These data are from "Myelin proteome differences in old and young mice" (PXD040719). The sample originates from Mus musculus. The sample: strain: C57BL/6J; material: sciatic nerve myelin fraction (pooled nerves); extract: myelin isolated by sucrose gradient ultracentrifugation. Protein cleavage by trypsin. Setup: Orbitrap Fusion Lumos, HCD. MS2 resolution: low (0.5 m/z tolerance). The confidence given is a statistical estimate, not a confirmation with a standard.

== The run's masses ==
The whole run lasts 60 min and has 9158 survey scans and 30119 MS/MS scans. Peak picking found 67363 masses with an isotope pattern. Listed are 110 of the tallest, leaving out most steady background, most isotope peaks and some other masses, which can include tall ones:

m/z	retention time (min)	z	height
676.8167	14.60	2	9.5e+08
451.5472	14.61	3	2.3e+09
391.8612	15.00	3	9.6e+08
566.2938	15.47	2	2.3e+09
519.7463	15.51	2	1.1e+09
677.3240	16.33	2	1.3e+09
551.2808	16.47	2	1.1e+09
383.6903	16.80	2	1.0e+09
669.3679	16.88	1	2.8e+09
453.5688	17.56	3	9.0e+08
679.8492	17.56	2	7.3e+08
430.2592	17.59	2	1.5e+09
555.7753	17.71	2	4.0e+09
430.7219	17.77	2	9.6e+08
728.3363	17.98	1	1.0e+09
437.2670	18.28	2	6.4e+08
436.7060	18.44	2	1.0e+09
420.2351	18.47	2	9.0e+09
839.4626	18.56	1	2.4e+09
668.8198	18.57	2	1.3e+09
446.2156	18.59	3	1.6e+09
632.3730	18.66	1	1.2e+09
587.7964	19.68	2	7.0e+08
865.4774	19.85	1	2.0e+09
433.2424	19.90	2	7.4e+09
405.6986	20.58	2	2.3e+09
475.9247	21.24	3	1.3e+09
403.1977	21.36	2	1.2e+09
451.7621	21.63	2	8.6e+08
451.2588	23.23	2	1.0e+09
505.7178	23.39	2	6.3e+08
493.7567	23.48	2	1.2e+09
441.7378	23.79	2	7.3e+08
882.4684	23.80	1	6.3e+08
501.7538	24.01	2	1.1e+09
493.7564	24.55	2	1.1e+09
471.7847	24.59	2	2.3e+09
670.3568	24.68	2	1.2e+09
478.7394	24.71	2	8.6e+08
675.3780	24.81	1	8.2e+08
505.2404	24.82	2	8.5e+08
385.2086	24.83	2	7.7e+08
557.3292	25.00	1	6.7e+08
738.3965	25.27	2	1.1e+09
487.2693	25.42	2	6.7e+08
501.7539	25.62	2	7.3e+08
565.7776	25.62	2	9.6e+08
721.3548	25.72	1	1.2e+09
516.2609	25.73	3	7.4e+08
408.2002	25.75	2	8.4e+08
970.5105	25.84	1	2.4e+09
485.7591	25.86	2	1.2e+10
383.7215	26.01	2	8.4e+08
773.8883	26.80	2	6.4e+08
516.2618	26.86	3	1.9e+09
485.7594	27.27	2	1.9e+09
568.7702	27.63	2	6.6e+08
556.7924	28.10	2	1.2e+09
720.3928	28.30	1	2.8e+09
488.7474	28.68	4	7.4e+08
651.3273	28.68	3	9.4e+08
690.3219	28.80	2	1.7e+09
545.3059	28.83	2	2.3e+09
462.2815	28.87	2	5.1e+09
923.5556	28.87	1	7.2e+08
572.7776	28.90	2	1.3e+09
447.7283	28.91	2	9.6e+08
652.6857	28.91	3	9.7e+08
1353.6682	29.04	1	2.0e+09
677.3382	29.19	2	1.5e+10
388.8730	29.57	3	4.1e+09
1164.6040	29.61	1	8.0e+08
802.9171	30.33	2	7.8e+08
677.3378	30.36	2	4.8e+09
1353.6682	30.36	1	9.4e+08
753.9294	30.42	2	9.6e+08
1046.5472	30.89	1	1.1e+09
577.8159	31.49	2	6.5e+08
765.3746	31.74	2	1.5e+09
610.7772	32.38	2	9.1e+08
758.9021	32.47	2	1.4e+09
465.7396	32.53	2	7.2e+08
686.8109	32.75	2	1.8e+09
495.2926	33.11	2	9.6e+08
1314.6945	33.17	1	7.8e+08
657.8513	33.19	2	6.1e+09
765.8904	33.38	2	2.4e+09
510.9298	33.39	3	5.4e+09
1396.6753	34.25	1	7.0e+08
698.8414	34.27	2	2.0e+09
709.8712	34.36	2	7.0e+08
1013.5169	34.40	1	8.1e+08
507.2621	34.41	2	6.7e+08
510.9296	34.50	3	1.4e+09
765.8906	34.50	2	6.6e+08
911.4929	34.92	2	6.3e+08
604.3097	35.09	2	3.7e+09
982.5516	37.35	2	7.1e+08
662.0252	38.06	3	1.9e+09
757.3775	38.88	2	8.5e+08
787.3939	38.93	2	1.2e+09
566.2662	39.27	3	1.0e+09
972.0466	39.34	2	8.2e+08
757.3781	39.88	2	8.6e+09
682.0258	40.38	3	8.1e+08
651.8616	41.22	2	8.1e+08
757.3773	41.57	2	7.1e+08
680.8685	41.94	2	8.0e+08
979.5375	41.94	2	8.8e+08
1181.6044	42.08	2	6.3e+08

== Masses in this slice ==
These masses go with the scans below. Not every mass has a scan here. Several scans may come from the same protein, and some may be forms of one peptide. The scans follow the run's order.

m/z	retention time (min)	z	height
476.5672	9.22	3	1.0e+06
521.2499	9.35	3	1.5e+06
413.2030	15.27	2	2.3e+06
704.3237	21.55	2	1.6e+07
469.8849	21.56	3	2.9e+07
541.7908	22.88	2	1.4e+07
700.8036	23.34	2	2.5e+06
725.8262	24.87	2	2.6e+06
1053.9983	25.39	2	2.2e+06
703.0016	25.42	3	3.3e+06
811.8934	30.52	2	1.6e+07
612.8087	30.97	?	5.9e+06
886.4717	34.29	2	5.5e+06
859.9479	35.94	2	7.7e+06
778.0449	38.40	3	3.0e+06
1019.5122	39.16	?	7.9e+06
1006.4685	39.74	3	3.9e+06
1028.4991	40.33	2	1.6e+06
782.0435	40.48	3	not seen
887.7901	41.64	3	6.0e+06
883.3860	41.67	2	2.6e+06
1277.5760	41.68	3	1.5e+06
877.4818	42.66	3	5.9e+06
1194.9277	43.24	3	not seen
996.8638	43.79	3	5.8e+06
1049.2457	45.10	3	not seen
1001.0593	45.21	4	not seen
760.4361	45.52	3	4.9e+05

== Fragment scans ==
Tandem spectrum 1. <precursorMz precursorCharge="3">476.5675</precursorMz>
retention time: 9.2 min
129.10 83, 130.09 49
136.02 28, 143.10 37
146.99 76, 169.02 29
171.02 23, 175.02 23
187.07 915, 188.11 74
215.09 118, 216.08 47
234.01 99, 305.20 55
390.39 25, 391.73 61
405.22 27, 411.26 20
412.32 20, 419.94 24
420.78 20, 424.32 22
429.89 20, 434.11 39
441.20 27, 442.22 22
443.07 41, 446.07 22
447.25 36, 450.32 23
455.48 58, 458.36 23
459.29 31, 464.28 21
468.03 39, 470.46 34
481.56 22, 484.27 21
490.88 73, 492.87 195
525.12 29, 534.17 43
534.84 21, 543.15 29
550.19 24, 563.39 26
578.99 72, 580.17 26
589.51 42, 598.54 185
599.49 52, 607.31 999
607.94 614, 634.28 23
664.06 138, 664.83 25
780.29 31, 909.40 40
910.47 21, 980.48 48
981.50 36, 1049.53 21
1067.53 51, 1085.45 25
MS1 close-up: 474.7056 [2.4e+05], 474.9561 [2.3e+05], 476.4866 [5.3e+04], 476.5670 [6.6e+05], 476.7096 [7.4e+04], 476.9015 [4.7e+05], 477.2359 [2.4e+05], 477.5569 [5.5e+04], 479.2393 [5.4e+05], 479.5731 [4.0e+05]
What it could be:
1. TLGGDGHRAEEASK (0.99)
Matched peaks:
m/z 607.31: y12^2+
m/z 187.07: a2
m/z 492.87: y9^2+
m/z 598.54: y12-18^2+ or y12-17^2+
m/z 664.06: y13^2+
m/z 215.09: b2
m/z 234.01: y2
m/z 129.10: y1-18
m/z 146.99: y1
m/z 305.20: y3
m/z 434.11: y4
m/z 550.19: y10^2+
m/z 634.28: y6
m/z 464.28: y8^2+

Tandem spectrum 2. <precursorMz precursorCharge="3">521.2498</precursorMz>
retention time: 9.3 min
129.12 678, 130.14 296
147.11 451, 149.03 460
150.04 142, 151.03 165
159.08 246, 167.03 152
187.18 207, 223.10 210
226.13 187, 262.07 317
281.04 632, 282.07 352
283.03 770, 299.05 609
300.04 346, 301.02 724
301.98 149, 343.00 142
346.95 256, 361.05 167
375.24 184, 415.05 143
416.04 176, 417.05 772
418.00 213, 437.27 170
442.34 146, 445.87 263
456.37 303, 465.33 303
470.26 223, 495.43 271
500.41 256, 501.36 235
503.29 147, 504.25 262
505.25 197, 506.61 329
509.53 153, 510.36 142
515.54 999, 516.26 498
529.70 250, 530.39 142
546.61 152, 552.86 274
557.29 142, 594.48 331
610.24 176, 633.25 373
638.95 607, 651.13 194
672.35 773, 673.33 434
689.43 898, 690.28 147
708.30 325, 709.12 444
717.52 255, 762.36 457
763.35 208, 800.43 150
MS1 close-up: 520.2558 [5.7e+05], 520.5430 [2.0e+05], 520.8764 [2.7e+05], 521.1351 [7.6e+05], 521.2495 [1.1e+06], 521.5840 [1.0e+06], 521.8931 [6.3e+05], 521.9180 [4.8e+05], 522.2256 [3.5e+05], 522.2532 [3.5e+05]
What it could be:
1. RPSESDKEEELDK (0.99)
Matched peaks:
m/z 515.54: p-18^3+
m/z 672.35: b6
m/z 129.12: a1 or y1-18
m/z 762.36: y6
m/z 147.11: y1
m/z 673.33: b6 M+1
m/z 633.25: y5
m/z 594.48: b10^2+
m/z 708.30: b12^2+
m/z 262.07: y2
m/z 465.33: b8^2+
m/z 445.87: y7^2+
m/z 504.25: y4
m/z 529.70: b9^2+
m/z 470.26: b4
m/z 763.35: y6 M+1
m/z 651.13: b11^2+
m/z 226.13: a2
m/z 375.24: y3
m/z 546.61: y9^2+
m/z 800.43: b7
m/z 503.29: y8^2+
m/z 557.29: b5

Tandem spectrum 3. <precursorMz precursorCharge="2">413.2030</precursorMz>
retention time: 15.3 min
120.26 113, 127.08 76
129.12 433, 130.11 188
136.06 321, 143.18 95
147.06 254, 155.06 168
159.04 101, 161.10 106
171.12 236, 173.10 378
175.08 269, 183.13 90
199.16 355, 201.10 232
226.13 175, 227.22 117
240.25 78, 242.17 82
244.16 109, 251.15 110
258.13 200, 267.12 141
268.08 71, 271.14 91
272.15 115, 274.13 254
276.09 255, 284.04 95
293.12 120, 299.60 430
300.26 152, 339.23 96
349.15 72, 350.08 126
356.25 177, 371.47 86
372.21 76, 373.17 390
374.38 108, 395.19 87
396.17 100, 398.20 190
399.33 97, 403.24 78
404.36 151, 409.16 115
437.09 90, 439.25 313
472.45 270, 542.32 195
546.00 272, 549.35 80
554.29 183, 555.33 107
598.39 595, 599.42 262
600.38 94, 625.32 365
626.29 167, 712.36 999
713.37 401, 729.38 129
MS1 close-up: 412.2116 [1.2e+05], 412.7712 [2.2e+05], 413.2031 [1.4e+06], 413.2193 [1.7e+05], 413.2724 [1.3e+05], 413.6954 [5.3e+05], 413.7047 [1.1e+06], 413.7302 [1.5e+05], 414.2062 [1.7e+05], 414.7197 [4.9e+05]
What it could be:
1. LSADYEK (0.98)
Matched peaks:
m/z 712.36: y6
m/z 129.12: y1-18
m/z 713.37: y6 M+1
m/z 173.10: a2
m/z 625.32: y5
m/z 136.06: immonium Y
m/z 439.25: y3
m/z 276.09: y2
m/z 147.06: y1
m/z 201.10: b2
m/z 258.13: y2-18
m/z 554.29: y4
m/z 626.29: y5 M+1
m/z 404.36: p-18^2+
m/z 272.15: b3
m/z 244.16: a3
m/z 183.13: b2-18

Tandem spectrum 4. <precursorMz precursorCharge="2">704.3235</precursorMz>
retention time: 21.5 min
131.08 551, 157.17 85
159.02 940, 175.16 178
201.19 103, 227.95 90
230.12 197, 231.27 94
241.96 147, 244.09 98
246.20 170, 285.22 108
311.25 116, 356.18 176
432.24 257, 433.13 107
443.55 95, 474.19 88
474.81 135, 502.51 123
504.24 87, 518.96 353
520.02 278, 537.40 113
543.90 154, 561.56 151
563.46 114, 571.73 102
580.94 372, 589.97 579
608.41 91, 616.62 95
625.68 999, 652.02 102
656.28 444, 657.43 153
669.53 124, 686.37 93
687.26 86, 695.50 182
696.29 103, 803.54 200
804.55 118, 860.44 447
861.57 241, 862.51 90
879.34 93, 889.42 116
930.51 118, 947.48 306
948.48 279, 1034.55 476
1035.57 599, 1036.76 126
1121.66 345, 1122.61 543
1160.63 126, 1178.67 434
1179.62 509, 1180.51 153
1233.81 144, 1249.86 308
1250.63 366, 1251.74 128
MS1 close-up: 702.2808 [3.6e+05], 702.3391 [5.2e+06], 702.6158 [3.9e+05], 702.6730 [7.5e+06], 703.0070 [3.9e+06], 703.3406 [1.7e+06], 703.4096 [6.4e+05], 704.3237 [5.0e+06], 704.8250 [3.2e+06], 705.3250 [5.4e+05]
What it could be:
1. SAAGSSSGFHSWAR (0.99)
Matched peaks:
m/z 625.68: y12^2+
m/z 589.97: y11^2+
m/z 131.08: a2
m/z 1034.55: y9
m/z 860.44: y7
m/z 656.28: y5
m/z 1178.67: y11
m/z 1121.66: y10
m/z 1249.86: y12
m/z 947.48: y8
m/z 432.24: y3
m/z 861.57: y7 M+1
m/z 803.54: y6
m/z 230.12: b3
m/z 695.50: p-18^2+
m/z 175.16: y1
m/z 356.18: b5-18
m/z 246.20: y2
m/z 657.43: y5 M+1
m/z 561.56: y10^2+
m/z 1160.63: y11-18
m/z 804.55: y6 M+1
m/z 930.51: y8-17
m/z 889.42: b10
m/z 474.19: y8^2+
m/z 157.17: y1-18

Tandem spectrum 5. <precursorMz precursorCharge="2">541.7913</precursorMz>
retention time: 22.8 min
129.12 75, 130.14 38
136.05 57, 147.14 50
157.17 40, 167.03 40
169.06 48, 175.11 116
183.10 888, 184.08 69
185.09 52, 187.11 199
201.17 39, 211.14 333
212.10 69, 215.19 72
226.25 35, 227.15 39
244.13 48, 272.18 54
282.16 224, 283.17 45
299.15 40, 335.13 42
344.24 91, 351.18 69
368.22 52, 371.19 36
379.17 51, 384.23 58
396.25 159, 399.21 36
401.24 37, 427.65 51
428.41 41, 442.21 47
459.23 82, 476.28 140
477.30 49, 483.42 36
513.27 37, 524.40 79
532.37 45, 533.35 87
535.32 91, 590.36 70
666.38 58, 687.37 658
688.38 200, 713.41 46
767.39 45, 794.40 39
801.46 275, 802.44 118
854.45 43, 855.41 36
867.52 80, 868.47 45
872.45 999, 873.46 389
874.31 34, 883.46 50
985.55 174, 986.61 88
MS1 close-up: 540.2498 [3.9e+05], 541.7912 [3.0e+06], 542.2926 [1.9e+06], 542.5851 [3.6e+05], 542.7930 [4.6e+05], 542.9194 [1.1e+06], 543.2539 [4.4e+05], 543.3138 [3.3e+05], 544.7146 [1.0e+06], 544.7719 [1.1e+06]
What it could be:
1. PIANPNPGFR (0.99)
Matched peaks:
m/z 872.45: y8
m/z 183.10: a2
m/z 687.37: y6
m/z 873.46: y8 M+1
m/z 211.14: b2
m/z 801.46: y7
m/z 282.16: b3
m/z 688.38: y6 M+1
m/z 985.55: y9
m/z 396.25: b4
m/z 476.28: y4
m/z 802.44: y7 M+1
m/z 175.11: y1
m/z 344.24: y6^2+
m/z 986.61: y9 M+1
m/z 459.23: y4-17
m/z 368.22: a4
m/z 477.30: y4 M+1
m/z 854.45: y8-18
m/z 157.17: y1-18
m/z 401.24: y7^2+

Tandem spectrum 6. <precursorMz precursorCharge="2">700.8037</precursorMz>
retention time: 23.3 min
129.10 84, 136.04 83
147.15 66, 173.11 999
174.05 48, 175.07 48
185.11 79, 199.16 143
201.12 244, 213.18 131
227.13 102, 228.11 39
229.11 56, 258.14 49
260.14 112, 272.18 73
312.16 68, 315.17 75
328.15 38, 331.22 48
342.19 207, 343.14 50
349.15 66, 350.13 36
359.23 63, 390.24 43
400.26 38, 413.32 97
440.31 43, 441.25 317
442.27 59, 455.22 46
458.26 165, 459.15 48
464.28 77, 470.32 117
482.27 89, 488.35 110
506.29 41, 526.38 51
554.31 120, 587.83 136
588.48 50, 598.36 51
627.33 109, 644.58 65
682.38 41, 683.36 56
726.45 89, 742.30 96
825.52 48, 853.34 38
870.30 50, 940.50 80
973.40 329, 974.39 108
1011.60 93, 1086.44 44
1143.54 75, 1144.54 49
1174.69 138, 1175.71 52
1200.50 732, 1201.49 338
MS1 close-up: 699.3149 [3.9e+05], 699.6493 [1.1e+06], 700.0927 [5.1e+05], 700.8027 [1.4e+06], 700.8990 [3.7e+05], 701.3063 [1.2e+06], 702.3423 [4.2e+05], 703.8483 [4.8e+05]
What it could be:
1. TVGGICQDYDSDK (0.99)
Matched peaks:
m/z 173.11: a2
m/z 1200.50: y11
m/z 1201.49: y11 M+1
m/z 973.40: y8
m/z 201.12: b2
m/z 627.33: y5
m/z 974.39: y8 M+1
m/z 742.30: y6
m/z 129.10: y1-18
m/z 136.04: immonium Y
m/z 464.28: y4
m/z 315.17: b4
m/z 1143.54: y10
m/z 147.15: y1
m/z 349.15: y3
m/z 870.30: y7
m/z 258.14: b3
m/z 1144.54: y10 M+1
m/z 331.22: y3-18
m/z 1086.44: y9
m/z 853.34: y7-17
m/z 400.26: a5

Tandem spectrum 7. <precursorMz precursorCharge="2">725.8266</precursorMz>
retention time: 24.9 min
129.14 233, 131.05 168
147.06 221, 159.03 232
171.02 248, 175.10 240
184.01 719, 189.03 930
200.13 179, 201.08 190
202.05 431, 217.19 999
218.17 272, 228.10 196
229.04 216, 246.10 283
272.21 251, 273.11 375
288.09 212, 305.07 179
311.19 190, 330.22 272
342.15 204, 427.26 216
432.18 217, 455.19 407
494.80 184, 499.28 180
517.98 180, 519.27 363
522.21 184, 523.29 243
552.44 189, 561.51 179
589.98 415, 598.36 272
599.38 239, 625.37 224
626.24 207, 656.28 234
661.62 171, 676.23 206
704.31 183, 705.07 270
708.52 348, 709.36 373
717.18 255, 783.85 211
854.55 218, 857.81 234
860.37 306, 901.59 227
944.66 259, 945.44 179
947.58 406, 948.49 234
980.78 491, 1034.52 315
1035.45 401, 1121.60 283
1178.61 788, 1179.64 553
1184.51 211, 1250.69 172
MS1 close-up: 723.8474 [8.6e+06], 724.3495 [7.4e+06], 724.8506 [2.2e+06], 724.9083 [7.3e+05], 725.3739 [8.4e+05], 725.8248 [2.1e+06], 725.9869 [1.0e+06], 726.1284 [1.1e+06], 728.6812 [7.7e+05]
Relative to scan 4, the neutral mass is about 43.01 Da heavier. The peaks in common include that scan's y7, y8, y9, y10, y10^2+, y11, y11^2+ and y12^2+. Moved by the same mass: that scan's b3 to 273.11.
What it could be:
1. (carb)-SAAGSSSGFHSWAR (0.90)
Matched peaks:
m/z 1178.61: y11
m/z 184.01: b2-18
m/z 1179.64: y11 M+1
m/z 202.05: b2
m/z 589.98: y11^2+
m/z 947.58: y8
m/z 273.11: b3
m/z 519.27: y4
m/z 1034.52: y9
m/z 860.37: y7
m/z 1121.60: y10
m/z 246.10: y2
m/z 330.22: b4
m/z 175.10: y1
m/z 948.49: y8 M+1
m/z 656.28: y5
m/z 159.03: immonium W
m/z 625.37: y12^2+
m/z 432.18: y3
m/z 228.10: y2-18
m/z 517.98: y9^2+
m/z 561.51: y10^2+
m/z 131.05: b1

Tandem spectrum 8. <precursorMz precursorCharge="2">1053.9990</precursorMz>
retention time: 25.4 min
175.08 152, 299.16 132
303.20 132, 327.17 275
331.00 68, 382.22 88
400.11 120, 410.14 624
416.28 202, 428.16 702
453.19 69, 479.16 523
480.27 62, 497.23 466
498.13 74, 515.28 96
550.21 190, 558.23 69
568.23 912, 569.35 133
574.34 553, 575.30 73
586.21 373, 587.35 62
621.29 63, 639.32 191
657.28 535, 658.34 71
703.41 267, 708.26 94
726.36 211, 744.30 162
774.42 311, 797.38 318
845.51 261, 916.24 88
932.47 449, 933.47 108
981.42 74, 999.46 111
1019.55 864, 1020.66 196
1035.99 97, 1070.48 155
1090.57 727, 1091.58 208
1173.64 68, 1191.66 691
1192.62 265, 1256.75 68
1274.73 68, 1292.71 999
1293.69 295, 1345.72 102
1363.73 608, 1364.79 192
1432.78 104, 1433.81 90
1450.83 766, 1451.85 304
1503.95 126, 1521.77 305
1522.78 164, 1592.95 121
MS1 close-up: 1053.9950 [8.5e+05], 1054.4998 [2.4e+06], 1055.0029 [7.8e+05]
What it could be:
1. (pyro)-QGSATSAASATTASSAAEGTLQR (0.99)
Matched peaks:
m/z 1292.71: y13
m/z 568.23: b7-18
m/z 1019.55: y10
m/z 1450.83: y15
m/z 1090.57: y11
m/z 428.16: b5
m/z 1191.66: y12
m/z 410.14: b5-18
m/z 1363.73: y14
m/z 574.34: y5
m/z 657.28: b8
m/z 497.23: b6-18
m/z 932.47: y9
m/z 586.21: b7
m/z 797.38: b10-18 or y17^2+
m/z 774.42: y7
m/z 1521.77: y16
m/z 1451.85: y15 M+1
m/z 1293.69: y13 M+1
m/z 327.17: b4
m/z 703.41: y6
m/z 1192.62: y12 M+1
m/z 845.51: y8
m/z 726.36: b9-18
m/z 1091.58: y11 M+1
m/z 416.28: y3
m/z 1020.66: y10 M+1
m/z 1364.79: y14 M+1
m/z 639.32: b8-18
m/z 1522.78: y16 M+1
m/z 744.30: b9
m/z 1070.48: b13-18
m/z 175.08: y1
m/z 569.35: b7-18 M+1
m/z 299.16: a4
m/z 303.20: y2
m/z 1592.95: y17
m/z 400.11: a5
m/z 999.46: b12-18
m/z 933.47: y9 M+1
m/z 1432.78: y15-18
m/z 1345.72: y14-18
m/z 515.28: b6
m/z 1433.81: y15-18 M+1
m/z 575.30: y5 M+1
m/z 658.34: b8 M+1
m/z 558.23: a7
m/z 1173.64: y12-18
m/z 1274.73: y13-18

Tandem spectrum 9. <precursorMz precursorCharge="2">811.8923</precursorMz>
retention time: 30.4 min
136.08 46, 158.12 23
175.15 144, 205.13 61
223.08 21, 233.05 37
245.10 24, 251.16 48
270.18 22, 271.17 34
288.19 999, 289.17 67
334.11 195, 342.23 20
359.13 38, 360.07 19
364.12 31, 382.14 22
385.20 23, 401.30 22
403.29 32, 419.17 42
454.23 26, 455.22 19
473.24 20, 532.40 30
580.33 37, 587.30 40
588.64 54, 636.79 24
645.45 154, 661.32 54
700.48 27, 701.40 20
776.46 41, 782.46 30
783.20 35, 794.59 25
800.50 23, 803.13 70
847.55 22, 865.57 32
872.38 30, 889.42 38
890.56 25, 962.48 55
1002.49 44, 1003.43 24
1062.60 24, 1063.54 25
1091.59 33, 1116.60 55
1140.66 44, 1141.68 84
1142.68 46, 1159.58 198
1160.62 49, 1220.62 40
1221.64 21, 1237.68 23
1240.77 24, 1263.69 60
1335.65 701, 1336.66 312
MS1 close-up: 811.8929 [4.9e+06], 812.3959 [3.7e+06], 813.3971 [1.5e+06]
What it could be:
1. FGEIPFRDEEDLR (0.99)
Matched peaks:
m/z 288.19: y2
m/z 1335.65: b11
m/z 1336.66: b11 M+1
m/z 1159.58: y9-17
m/z 334.11: b3
m/z 645.45: y10^2+
m/z 175.15: y1
m/z 205.13: b2
m/z 962.48: b8
m/z 661.32: y5
m/z 1160.62: y9-17 M+1
m/z 419.17: a4
m/z 776.46: y6
m/z 1220.62: b10
m/z 271.17: y2-17
m/z 1091.59: b9
m/z 403.29: y3
m/z 532.40: y4
m/z 1063.54: a9
m/z 1062.60: y8-17
m/z 158.12: y1-17
m/z 385.20: y3-18
m/z 270.18: y2-18
m/z 847.55: b7
m/z 1221.64: b10 M+1

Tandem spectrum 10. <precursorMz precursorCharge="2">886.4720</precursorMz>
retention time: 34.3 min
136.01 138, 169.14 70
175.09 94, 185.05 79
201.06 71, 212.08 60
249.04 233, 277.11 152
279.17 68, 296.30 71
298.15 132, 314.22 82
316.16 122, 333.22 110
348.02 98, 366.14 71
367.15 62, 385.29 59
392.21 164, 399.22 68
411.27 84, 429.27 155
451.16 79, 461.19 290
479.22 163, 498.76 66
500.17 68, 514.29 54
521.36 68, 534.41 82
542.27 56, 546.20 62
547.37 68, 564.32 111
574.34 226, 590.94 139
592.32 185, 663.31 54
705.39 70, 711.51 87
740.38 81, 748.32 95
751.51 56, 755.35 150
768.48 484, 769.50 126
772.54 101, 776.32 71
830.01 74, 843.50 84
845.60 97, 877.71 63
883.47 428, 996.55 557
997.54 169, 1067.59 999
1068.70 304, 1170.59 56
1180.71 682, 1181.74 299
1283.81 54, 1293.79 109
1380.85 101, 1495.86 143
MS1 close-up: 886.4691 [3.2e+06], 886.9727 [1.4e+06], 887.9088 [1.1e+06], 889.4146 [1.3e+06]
What it could be:
1. LYDSLLALDGHIQSAR (0.99)
Matched peaks:
m/z 1067.59: y10
m/z 1180.71: y11
m/z 996.55: y9
m/z 768.48: y7
m/z 883.47: y8
m/z 1068.70: y10 M+1
m/z 1181.74: y11 M+1
m/z 461.19: b4-18 or y4
m/z 249.04: a2
m/z 574.34: y5 or b5-18
m/z 592.32: b5
m/z 997.54: y9 M+1
m/z 392.21: b3
m/z 479.22: b4
m/z 277.11: b2
m/z 1495.86: y14
m/z 590.94: y11^2+ or b11-18^2+
m/z 136.01: immonium Y
m/z 769.50: y7 M+1
m/z 316.16: y3-17
m/z 564.32: a5
m/z 333.22: y3
m/z 1293.79: y12
m/z 1380.85: y13
m/z 748.32: y14^2+ or a7
m/z 175.09: y1
m/z 711.51: y6
m/z 534.41: y10^2+
m/z 451.16: a4
m/z 830.01: y15^2+
m/z 776.32: b7
m/z 705.39: b6
m/z 498.76: y9^2+
m/z 877.71: p-18^2+
m/z 1170.59: a11
m/z 751.51: y7-17
m/z 1283.81: a12

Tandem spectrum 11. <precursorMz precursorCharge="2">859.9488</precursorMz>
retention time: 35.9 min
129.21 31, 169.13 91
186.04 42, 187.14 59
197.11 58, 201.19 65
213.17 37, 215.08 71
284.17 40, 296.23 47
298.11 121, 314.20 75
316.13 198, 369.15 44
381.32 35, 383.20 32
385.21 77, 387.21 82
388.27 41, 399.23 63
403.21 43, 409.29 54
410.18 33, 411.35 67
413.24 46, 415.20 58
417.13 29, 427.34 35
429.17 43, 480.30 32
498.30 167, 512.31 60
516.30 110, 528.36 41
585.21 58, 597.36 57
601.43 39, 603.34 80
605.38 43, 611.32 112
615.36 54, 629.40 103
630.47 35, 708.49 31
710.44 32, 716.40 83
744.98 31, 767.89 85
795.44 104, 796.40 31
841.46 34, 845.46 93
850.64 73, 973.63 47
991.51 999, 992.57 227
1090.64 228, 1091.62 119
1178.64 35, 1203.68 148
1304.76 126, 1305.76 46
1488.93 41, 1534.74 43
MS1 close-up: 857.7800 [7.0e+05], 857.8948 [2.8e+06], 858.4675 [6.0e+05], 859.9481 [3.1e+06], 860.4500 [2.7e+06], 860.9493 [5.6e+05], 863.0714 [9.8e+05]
What it could be:
1. LSDVTLVPVSCSELEK (0.99)
Matched peaks:
m/z 991.51: y9
m/z 1090.64: y10
m/z 992.57: y9 M+1
m/z 316.13: b3
m/z 498.30: b5-18
m/z 1203.68: y11
m/z 1304.76: y12
m/z 298.11: b3-18
m/z 1091.62: y10 M+1
m/z 611.32: b6-18
m/z 516.30: b5
m/z 795.44: y7
m/z 629.40: b6
m/z 387.21: a4
m/z 201.19: b2
m/z 415.20: b4
m/z 973.63: y9-18
m/z 1305.76: y12 M+1
m/z 605.38: y5
m/z 601.43: a6
m/z 630.47: b6 M+1
m/z 710.44: b7-18
m/z 796.40: y7 M+1
m/z 708.49: y6
m/z 129.21: y1-18

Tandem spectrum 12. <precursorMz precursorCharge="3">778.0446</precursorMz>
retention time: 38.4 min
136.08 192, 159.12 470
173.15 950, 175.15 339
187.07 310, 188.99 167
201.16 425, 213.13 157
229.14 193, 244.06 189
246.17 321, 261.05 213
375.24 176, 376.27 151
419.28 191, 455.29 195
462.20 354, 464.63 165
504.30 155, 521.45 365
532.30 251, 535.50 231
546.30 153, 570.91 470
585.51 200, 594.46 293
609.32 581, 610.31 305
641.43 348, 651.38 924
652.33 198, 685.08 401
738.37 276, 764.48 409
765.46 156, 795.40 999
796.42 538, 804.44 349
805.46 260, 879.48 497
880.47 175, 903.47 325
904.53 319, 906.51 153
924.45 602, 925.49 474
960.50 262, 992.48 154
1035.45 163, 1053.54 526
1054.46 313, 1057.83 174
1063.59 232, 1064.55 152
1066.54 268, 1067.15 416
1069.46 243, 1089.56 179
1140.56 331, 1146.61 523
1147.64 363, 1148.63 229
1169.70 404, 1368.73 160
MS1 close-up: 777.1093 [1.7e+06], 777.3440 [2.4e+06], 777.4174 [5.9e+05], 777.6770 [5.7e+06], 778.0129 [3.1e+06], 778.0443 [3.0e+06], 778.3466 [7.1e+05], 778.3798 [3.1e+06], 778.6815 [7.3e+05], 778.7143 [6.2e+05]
What it could be:
1. SIPDGTEHGDFLALDLGGTNFR (0.99)
Matched peaks:
m/z 173.15: a2
m/z 651.38: y6
m/z 879.48: y8
m/z 201.16: b2
m/z 764.48: y7
m/z 175.15: y1
m/z 594.46: y5
m/z 1066.54: y20^2+
m/z 960.50: y18^2+
m/z 532.30: y10^2+
m/z 1063.59: y10
m/z 652.33: y6 M+1
m/z 419.28: y3-17 or b8^2+
m/z 880.47: y8 M+1
m/z 765.46: y7 M+1
m/z 992.48: y9
m/z 1064.55: y10 M+1

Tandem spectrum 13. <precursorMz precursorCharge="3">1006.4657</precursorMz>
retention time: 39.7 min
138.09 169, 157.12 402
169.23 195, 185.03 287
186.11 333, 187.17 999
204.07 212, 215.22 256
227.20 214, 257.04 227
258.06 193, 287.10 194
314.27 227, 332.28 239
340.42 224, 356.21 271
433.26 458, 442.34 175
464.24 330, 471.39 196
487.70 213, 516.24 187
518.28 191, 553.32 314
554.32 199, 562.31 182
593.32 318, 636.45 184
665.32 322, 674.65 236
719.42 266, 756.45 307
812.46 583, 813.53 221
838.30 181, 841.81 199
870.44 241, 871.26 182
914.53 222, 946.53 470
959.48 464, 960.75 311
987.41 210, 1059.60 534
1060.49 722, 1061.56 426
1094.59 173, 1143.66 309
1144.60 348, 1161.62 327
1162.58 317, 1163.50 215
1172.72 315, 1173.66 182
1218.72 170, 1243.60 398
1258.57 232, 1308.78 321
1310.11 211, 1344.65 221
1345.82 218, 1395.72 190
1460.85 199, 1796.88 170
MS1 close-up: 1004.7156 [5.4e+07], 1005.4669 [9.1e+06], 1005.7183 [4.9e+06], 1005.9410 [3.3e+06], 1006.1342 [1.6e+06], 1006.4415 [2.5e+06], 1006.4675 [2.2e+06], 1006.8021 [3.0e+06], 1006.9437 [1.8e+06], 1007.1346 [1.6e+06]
What it could be:
1. MKEEEVEALLAGQEDSN(deam)GCINYEAFVK (0.85)
2. MKEEEVEALLAGQEDSNGCIN(deam)YEAFVK (0.10)
Matched peaks (top candidate):
m/z 1059.60: b9
m/z 946.53: b8
m/z 1243.60: b11
m/z 464.24: y4
m/z 593.32: y5
m/z 1172.72: b10
m/z 1143.66: y10
m/z 756.45: y6
m/z 870.44: y7
m/z 1258.57: y11
m/z 914.53: y17-18^2+
m/z 1460.85: y13
m/z 518.28: b4
m/z 1173.66: b10 M+1

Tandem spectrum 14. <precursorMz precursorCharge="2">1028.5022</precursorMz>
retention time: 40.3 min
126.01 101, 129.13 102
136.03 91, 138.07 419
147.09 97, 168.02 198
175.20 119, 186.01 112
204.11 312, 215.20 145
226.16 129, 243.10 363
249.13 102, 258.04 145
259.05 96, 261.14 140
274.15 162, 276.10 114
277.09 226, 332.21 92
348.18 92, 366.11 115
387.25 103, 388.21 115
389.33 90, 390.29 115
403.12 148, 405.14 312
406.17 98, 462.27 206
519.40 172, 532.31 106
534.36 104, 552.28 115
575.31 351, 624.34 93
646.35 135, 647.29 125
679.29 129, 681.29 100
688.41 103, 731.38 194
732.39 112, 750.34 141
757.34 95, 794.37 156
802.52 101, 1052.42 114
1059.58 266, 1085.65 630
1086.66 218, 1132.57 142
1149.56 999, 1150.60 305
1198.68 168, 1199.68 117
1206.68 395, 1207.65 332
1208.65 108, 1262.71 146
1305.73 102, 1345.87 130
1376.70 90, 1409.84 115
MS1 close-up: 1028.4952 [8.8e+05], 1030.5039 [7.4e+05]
What it could be:
1. IEFEQFLPMM(ox)QAISNNK (0.70)
2. IEFEQFLPM(ox)MQAISNNK (0.30)
Matched peaks (top candidate):
m/z 1149.56: y10
m/z 243.10: b2
m/z 575.31: y5
m/z 1150.60: y10 M+1
m/z 462.27: y4
m/z 519.40: b4
m/z 794.37: b6
m/z 1262.71: y11
m/z 215.20: a2
m/z 1132.57: y10-17
m/z 261.14: y2
m/z 646.35: y6
m/z 647.29: b5
m/z 390.29: b3
m/z 1409.84: y12
m/z 1052.42: y9
m/z 129.13: y1-18
m/z 147.09: y1

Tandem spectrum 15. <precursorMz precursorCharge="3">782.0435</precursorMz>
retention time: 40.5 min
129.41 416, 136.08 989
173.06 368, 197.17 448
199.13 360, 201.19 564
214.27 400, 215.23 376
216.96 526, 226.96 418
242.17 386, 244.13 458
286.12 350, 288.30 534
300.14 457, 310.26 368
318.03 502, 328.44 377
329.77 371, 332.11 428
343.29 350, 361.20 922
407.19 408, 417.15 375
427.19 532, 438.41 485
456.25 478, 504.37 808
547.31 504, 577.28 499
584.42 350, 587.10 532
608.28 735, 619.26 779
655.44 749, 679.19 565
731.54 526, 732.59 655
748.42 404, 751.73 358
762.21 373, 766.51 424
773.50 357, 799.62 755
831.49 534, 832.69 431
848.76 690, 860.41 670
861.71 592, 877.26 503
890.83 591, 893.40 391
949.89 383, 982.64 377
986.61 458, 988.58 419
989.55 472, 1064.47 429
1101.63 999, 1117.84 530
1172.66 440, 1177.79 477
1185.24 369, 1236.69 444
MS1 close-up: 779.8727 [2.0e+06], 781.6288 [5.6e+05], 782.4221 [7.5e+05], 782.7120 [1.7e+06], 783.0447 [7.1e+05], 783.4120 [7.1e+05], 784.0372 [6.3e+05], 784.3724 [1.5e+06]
What it could be:
1. (carb)-HQADIASYQDAIQQLDSELR (0.60)
Matched peaks:
m/z 1101.63: y9
m/z 136.08: immonium Y
m/z 504.37: y4
m/z 619.26: y5
m/z 608.28: b5
m/z 860.41: y7
m/z 732.59: y6
m/z 679.19: b6 or b12^2+
m/z 288.30: y2
m/z 587.10: y10^2+ or b10^2+
m/z 1172.66: y10
m/z 766.51: b7
m/z 988.58: y8
m/z 417.15: y3

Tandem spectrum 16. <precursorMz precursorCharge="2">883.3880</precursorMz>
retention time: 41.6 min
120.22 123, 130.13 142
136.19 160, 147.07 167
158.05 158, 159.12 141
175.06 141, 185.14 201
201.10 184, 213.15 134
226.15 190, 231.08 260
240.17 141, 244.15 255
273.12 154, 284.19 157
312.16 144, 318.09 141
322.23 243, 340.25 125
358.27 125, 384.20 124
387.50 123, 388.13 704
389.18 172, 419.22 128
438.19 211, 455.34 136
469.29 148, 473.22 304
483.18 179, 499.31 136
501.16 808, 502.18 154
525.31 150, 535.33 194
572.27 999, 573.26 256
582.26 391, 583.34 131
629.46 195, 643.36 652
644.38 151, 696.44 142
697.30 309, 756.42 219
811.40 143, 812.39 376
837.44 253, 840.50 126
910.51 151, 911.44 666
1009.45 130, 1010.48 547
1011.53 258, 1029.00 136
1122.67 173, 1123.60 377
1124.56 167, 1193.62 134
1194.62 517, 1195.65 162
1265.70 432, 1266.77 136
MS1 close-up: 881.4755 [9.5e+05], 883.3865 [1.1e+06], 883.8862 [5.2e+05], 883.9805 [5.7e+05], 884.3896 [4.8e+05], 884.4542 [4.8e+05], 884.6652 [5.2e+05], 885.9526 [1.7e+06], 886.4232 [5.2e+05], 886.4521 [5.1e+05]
What it could be:
1. (carb)-DDDIAALVVDNGSGMCK (0.35)
Matched peaks:
m/z 582.26: y6
m/z 438.19: y4
m/z 1122.67: y11
m/z 147.07: y1
m/z 910.51: y9
m/z 525.31: y5
m/z 811.40: y8
m/z 696.44: y7
m/z 130.13: y1-17
m/z 1193.62: y12
m/z 583.34: y6 M+1
m/z 1009.45: y10

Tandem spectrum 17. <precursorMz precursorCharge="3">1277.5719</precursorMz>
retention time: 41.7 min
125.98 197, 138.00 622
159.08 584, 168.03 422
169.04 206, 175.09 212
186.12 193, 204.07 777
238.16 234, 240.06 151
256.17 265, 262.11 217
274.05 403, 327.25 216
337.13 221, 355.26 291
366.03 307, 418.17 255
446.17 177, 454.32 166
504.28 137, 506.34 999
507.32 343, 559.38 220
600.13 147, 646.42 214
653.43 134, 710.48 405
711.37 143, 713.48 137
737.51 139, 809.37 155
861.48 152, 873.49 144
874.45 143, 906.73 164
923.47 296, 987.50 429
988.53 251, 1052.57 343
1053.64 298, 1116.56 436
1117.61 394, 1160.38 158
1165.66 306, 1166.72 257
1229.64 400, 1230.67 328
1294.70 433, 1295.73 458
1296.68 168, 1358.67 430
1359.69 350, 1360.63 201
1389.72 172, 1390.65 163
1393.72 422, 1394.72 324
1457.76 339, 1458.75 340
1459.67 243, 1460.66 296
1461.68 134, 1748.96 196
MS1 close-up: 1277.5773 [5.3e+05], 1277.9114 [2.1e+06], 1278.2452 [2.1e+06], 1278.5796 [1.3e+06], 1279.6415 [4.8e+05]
What it could be:
1. GSDWLGDQDAIHYMTEQ(deam)APASVVELENYGM(ox)PFSR (0.40)
2. GSDWLGDQ(deam)DAIHYMTEQAPASVVELENYGM(ox)PFSR (0.20)
3. GSDWLGDQDAIHYMTEQAPASVVELENYGM(ox)PFSR via the M+1 peak (0.10)
Matched peaks (top candidate):
m/z 506.34: y4
m/z 159.08: immonium W
m/z 1295.73: b12
m/z 1116.56: y9
m/z 1358.67: y11
m/z 987.50: y8
m/z 1393.72: y24^2+
m/z 710.48: y6
m/z 1229.64: y10
m/z 1359.69: y11 M+1
m/z 507.32: y4 M+1
m/z 1458.75: b13
m/z 1457.76: y12
m/z 1230.67: y10 M+1
m/z 988.53: y8 M+1
m/z 1459.67: b13 M+1
m/z 559.38: b5
m/z 262.11: y2
m/z 327.25: y5^2+
m/z 175.09: y1
m/z 446.17: b4
m/z 1296.68: b12 M+1
m/z 906.73: y16^2+
m/z 873.49: y7
m/z 711.37: y6 M+1
m/z 653.43: y5

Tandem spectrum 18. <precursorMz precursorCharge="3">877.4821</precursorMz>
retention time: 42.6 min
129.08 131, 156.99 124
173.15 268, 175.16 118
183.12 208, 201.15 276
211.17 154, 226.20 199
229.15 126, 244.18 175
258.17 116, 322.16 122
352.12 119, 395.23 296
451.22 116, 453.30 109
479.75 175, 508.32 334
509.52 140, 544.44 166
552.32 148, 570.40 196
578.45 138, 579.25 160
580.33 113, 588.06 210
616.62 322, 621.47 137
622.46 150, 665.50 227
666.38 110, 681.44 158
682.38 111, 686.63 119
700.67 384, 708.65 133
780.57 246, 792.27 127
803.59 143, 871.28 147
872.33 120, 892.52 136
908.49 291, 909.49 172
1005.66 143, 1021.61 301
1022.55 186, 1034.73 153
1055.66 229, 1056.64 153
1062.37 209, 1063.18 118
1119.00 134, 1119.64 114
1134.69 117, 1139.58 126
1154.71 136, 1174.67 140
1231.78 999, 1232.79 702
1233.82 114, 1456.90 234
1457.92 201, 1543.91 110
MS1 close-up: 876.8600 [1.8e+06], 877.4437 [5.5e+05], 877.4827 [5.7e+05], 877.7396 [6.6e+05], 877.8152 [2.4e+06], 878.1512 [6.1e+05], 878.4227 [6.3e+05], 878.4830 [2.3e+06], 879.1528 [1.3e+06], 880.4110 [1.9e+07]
What it could be:
1. (carb)-ITHIISIHESPQPLLQDITYLR (0.85)
Matched peaks:
m/z 1231.78: y10
m/z 1232.79: y10 M+1
m/z 700.67: b12^2+
m/z 508.32: b4
m/z 616.62: y10^2+
m/z 1021.61: y8
m/z 395.23: b3
m/z 908.49: y7
m/z 780.57: y6
m/z 1456.90: y12
m/z 665.50: y5
m/z 588.06: b10^2+
m/z 1062.37: y18^2+
m/z 1457.92: y12 M+1
m/z 226.20: y3^2+
m/z 1022.55: y8 M+1
m/z 479.75: b8^2+
m/z 909.49: y7 M+1
m/z 544.44: b9^2+
m/z 552.32: y4
m/z 803.59: b7-18
m/z 1005.66: y17^2+
m/z 1174.67: b10
m/z 509.52: b4 M+1
m/z 621.47: b5
m/z 1119.00: y19^2+
m/z 708.65: y18^3+ or b6
m/z 129.08: a1
m/z 175.16: y1
m/z 1134.69: y9
m/z 258.17: b2
m/z 451.22: y3
m/z 666.38: y5 M+1
m/z 1543.91: y13

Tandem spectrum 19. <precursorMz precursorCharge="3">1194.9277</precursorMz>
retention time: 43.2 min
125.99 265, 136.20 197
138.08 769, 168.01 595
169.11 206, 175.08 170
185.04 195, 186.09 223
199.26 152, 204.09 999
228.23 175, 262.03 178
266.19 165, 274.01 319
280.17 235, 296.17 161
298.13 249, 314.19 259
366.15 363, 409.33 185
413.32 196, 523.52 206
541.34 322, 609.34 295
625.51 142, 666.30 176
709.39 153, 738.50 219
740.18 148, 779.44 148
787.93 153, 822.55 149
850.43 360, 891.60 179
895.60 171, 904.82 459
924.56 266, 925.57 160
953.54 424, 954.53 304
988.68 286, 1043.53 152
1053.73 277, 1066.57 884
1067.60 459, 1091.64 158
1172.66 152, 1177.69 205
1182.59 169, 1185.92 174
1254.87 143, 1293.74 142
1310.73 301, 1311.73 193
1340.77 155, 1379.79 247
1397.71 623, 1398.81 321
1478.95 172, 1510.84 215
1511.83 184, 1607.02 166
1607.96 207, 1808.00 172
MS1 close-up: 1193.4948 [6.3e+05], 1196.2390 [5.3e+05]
What it could be:
1. GHALGETLACLPSEVQPAPSLLSQEEWESLFSR via the M+1 peak (0.99)
Matched peaks:
m/z 1066.57: b11
m/z 1397.71: y11
m/z 1067.60: b11 M+1
m/z 904.82: y15^2+
m/z 953.54: b10
m/z 850.43: b9
m/z 1398.81: y11 M+1
m/z 954.53: b10 M+1
m/z 1310.73: y10
m/z 609.34: y5
m/z 988.68: y17^2+
m/z 924.56: y7
m/z 1379.79: b14
m/z 738.50: y6
m/z 1510.84: y12
m/z 1311.73: y10 M+1
m/z 409.33: y3
m/z 1511.83: y12 M+1
m/z 262.03: y4^2+ or y2
m/z 666.30: b7
m/z 1478.95: b15 or b28-17^2+
m/z 1808.00: y15
m/z 175.08: y1
m/z 1182.59: y9
m/z 266.19: b3
m/z 822.55: a9
m/z 779.44: b8
m/z 740.18: b15^2+
m/z 1293.74: y10-17

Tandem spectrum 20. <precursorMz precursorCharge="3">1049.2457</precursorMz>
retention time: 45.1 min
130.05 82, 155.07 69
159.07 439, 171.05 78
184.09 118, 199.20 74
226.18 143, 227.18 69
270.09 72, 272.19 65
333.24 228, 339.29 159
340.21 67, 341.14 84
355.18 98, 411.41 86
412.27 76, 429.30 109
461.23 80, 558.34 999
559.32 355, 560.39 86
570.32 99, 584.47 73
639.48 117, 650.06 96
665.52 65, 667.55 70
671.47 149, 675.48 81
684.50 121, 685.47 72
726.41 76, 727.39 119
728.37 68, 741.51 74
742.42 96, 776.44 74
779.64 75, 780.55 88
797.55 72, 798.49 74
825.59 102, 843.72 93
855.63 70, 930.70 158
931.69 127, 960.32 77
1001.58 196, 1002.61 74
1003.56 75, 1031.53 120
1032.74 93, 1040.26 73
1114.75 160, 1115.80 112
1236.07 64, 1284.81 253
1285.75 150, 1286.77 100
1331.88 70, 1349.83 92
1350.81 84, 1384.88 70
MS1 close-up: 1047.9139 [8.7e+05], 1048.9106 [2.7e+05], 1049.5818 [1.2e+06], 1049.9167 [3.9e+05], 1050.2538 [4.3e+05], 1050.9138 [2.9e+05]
What it could be:
1. ANSGLQLLGYFLALGGWVGIIASTALPQWK via the M+1 peak (0.55)
2. AN(deam)SGLQLLGYFLALGGWVGIIASTALPQWK (0.20)
3. ANSGLQ(deam)LLGYFLALGGWVGIIASTALPQWK (0.05)
Matched peaks (top candidate):
m/z 558.34: y4
m/z 159.07: immonium W
m/z 559.32: y4 M+1
m/z 1284.81: y12
m/z 333.24: y2
m/z 1001.58: y9
m/z 1114.75: y10
m/z 930.70: y8
m/z 1285.75: y12 M+1
m/z 671.47: y5
m/z 684.50: b7
m/z 639.48: b12^2+
m/z 1115.80: y10 M+1
m/z 825.59: y7-18
m/z 742.42: y6
m/z 843.72: y7
m/z 780.55: b8-17
m/z 461.23: y3
m/z 1002.61: y9 M+1
m/z 797.55: b8

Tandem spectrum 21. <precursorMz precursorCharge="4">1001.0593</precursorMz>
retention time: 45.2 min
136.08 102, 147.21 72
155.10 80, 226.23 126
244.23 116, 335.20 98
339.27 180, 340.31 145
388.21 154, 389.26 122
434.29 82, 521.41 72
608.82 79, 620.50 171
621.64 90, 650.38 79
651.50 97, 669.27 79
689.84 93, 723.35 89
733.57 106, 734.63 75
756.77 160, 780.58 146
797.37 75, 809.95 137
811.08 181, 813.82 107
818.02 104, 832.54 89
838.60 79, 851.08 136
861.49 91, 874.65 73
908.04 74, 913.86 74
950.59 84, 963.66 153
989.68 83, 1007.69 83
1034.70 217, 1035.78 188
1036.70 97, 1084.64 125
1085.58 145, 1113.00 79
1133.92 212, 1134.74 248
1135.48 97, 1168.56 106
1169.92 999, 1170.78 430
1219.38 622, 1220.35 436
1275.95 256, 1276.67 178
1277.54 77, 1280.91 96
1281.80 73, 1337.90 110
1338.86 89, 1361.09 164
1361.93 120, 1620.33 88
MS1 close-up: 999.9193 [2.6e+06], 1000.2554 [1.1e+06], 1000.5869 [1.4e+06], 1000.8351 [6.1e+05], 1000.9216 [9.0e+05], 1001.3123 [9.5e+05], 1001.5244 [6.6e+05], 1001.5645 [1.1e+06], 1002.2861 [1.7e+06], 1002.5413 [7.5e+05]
What it could be:
1. LYDSLLALDGHIQSARALMVVAVLLGFVAMVLSVVGMK via the M+1 peak (0.55)
2. LYDSLLALDGHIQ(deam)SARALMVVAVLLGFVAMVLSVVGMK (0.35)
Matched peaks (top candidate):
m/z 1169.92: b22^2+
m/z 1219.38: b23^2+
m/z 1275.95: b24^2+
m/z 1034.70: y10
m/z 1133.92: y11
m/z 620.50: y6
m/z 1361.09: b26^2+
m/z 756.77: b21^3+
m/z 963.66: y9
m/z 780.58: b22^3+
m/z 851.08: b24^3+
m/z 1084.64: b20^2+
m/z 1337.90: y13
m/z 733.57: y7
m/z 136.08: immonium Y
m/z 335.20: y3
m/z 1280.91: y12
m/z 621.64: y6 M+1
m/z 1338.86: y13 M+1
m/z 832.54: y8
m/z 989.68: b28^3+
m/z 434.29: y4
m/z 1281.80: y12 M+1
m/z 147.21: y1

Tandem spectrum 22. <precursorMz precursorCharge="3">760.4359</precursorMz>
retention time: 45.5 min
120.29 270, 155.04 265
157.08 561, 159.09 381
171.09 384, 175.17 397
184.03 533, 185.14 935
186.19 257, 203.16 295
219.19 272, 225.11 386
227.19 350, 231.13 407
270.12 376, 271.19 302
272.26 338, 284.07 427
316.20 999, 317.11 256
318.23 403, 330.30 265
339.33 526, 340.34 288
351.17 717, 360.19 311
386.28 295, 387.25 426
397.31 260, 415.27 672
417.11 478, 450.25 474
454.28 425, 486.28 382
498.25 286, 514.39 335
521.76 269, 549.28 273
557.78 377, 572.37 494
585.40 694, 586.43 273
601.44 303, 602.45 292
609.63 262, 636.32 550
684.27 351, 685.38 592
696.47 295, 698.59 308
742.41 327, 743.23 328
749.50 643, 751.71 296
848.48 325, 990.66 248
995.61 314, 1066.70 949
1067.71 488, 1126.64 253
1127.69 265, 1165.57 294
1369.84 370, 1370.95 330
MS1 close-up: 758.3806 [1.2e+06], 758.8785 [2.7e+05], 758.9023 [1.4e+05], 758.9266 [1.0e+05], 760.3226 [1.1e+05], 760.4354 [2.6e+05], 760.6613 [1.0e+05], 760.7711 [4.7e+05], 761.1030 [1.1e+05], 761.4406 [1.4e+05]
What it could be:
1. ALMVVAVLLGFVAM(ox)VLSVVGM(ox)K (0.99)
Matched peaks:
m/z 316.20: b3
m/z 1066.70: y10
m/z 185.14: b2
m/z 351.17: y3
m/z 585.40: b6
m/z 415.27: b4
m/z 749.50: y7
m/z 685.38: y13^2+
m/z 157.08: a2
m/z 636.32: y6
m/z 1067.71: y10 M+1
m/z 450.25: y4
m/z 557.78: b11^2+
m/z 1369.84: y13
m/z 514.39: b5
m/z 1370.95: y13 M+1
m/z 742.41: y14^2+
m/z 848.48: y8
m/z 995.61: y9
m/z 1165.57: y11
m/z 498.25: y9^2+
m/z 586.43: b6 M+1
m/z 549.28: y5
m/z 120.29: immonium F
m/z 397.31: b4-18

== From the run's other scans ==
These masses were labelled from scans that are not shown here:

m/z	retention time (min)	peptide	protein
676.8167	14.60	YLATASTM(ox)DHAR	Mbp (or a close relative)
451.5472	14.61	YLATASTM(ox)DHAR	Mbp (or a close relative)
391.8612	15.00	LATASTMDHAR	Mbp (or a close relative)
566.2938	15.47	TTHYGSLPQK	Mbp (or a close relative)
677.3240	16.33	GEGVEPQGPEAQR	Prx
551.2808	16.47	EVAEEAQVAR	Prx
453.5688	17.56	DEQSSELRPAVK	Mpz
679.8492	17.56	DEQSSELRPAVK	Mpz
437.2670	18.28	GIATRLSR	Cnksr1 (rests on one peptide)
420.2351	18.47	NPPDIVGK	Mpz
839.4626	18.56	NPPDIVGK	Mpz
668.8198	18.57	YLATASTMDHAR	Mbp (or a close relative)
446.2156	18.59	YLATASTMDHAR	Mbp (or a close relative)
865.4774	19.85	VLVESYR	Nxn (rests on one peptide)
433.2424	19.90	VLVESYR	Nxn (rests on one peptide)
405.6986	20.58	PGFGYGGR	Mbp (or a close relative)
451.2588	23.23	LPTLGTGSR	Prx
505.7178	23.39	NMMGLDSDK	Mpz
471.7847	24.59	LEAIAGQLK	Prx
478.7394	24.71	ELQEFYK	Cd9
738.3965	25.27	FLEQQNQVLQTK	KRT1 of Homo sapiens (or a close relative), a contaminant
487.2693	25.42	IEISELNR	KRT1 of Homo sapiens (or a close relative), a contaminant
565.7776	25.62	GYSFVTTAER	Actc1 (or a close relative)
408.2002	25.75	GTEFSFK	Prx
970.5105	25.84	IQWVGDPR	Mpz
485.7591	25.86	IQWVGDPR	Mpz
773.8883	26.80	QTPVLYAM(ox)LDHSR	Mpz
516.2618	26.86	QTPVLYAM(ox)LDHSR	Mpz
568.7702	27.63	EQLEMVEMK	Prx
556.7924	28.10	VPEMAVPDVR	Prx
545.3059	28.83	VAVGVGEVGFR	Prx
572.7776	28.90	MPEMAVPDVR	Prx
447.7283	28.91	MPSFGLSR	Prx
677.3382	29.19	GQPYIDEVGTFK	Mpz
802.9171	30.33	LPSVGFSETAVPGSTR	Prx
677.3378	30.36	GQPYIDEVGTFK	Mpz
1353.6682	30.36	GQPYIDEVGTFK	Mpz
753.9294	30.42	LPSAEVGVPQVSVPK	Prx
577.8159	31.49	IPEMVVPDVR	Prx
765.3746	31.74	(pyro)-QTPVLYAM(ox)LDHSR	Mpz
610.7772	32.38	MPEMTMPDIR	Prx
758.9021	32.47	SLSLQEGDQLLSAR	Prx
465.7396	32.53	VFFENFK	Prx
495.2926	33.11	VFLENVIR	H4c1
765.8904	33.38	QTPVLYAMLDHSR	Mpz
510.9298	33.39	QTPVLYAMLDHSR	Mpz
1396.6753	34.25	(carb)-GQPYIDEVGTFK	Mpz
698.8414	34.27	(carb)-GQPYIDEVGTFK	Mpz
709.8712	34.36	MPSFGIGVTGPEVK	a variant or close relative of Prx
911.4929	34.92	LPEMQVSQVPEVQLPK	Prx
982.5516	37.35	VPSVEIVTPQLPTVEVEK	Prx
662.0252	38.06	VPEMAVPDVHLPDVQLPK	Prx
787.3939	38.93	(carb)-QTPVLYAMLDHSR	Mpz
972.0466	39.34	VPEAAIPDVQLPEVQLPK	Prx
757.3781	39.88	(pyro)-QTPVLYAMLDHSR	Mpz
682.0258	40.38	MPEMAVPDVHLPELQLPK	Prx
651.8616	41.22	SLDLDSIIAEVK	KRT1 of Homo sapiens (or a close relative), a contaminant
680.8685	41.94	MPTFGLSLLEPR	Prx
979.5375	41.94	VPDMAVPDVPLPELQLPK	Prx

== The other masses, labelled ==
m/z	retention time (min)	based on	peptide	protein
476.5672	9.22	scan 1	TLGGDGHRAEEASK	Akap12
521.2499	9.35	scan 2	RPSESDKEEELDK	Akap12
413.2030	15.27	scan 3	LSADYEK	Akap12
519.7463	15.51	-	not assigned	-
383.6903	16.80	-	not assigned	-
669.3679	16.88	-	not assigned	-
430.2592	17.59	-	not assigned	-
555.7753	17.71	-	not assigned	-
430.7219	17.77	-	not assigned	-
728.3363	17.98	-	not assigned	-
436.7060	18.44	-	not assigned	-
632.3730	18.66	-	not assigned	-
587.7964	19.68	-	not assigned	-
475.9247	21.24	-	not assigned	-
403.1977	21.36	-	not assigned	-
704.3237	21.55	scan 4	SAAGSSSGFHSWAR	Nefh
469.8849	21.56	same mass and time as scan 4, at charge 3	SAAGSSSGFHSWAR	Nefh
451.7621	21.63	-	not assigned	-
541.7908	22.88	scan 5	PIANPNPGFR	Dusp15
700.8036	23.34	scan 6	TVGGICQDYDSDK	Cpne6
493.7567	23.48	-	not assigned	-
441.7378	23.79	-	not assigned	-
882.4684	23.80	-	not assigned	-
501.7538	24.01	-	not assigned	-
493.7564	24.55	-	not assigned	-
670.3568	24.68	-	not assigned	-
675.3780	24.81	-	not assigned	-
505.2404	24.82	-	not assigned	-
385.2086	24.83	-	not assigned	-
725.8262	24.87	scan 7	(carb)-SAAGSSSGFHSWAR	Nefh
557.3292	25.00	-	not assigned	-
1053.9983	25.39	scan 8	(pyro)-QGSATSAASATTASSAAEGTLQR	Dusp15
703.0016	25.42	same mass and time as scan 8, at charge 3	(pyro)-QGSATSAASATTASSAAEGTLQR	Dusp15
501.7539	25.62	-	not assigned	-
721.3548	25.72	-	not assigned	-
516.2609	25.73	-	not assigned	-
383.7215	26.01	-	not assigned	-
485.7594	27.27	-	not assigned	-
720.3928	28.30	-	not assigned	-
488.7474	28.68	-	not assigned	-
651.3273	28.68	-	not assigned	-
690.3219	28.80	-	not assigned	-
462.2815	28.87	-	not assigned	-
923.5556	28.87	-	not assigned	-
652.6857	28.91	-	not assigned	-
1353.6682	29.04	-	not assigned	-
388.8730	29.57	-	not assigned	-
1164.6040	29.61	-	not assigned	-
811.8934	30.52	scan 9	FGEIPFRDEEDLR	Dusp15
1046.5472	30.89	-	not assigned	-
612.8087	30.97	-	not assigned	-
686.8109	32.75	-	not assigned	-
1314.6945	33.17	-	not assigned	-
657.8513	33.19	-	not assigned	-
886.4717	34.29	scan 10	LYDSLLALDGHIQSAR	Cldn19
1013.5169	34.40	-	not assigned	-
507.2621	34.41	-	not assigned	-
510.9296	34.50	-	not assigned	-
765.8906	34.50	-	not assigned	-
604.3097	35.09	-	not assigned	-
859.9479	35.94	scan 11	LSDVTLVPVSCSELEK	Ddah2
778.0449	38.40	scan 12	SIPDGTEHGDFLALDLGGTNFR	Hk1
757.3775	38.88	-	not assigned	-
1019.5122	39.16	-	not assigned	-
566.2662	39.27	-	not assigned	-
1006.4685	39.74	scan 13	MKEEEVEALLAGQEDSN(deam)GCINYEAFVK (site uncertain)	Myl1
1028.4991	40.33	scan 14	IEFEQFLPMM(ox)QAISNNK (site uncertain)	Myl1
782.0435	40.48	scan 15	(carb)-HQADIASYQDAIQQLDSELR (uncertain)	Nefh, if the peptide is right
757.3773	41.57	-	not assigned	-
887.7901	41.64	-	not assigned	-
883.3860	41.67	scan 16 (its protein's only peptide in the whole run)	(carb)-DDDIAALVVDNGSGMCK (only a guess)	Actb, if the peptide is right (rests on one peptide)
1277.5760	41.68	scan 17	GSDWLGDQDAIHYMTEQ(deam)APASVVELENYGM(ox)PFSR (only a guess)	Sdha, if the peptide is right
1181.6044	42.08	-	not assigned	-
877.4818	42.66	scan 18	(carb)-ITHIISIHESPQPLLQDITYLR	Dusp15
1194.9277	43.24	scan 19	GHALGETLACLPSEVQPAPSLLSQEEWESLFSR via the M+1 peak	Fasn
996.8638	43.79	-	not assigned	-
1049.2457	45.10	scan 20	ANSGLQLLGYFLALGGWVGIIASTALPQWK via the M+1 peak (modification uncertain)	Cldn19
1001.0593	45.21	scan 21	LYDSLLALDGHIQSARALMVVAVLLGFVAMVLSVVGMK via the M+1 peak (uncertain)	Cldn19
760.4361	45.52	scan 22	ALMVVAVLLGFVAM(ox)VLSVVGM(ox)K	Cldn19

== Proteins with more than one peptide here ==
- Scans 1, 2 and 3: 3 peptides of A-kinase anchor protein 12 (Akap12, Q9WTQ5). These scans cover residues 349-355, 611-623 and 692-705 of its 1684 residues.
- Scans 5, 8, 9 and 18: 4 peptides of Dual specificity protein phosphatase 15 (Dusp15, Q8R4V2). These scans cover residues 31-52, 123-132, 154-166 and 177-199 of its 235 residues.
- Scans 10, 20, 21 and 22: 4 peptides of Claudin-19 (Cldn19, Q9ET38). These scans cover residues 2-31 and 66-103 of its 224 residues.
- Scans 13 and 14: 2 peptides of Myosin light chain 1/3, skeletal muscle isoform (Myl1, P05977). These scans cover residues 102-118 and 157-183 of its 188 residues.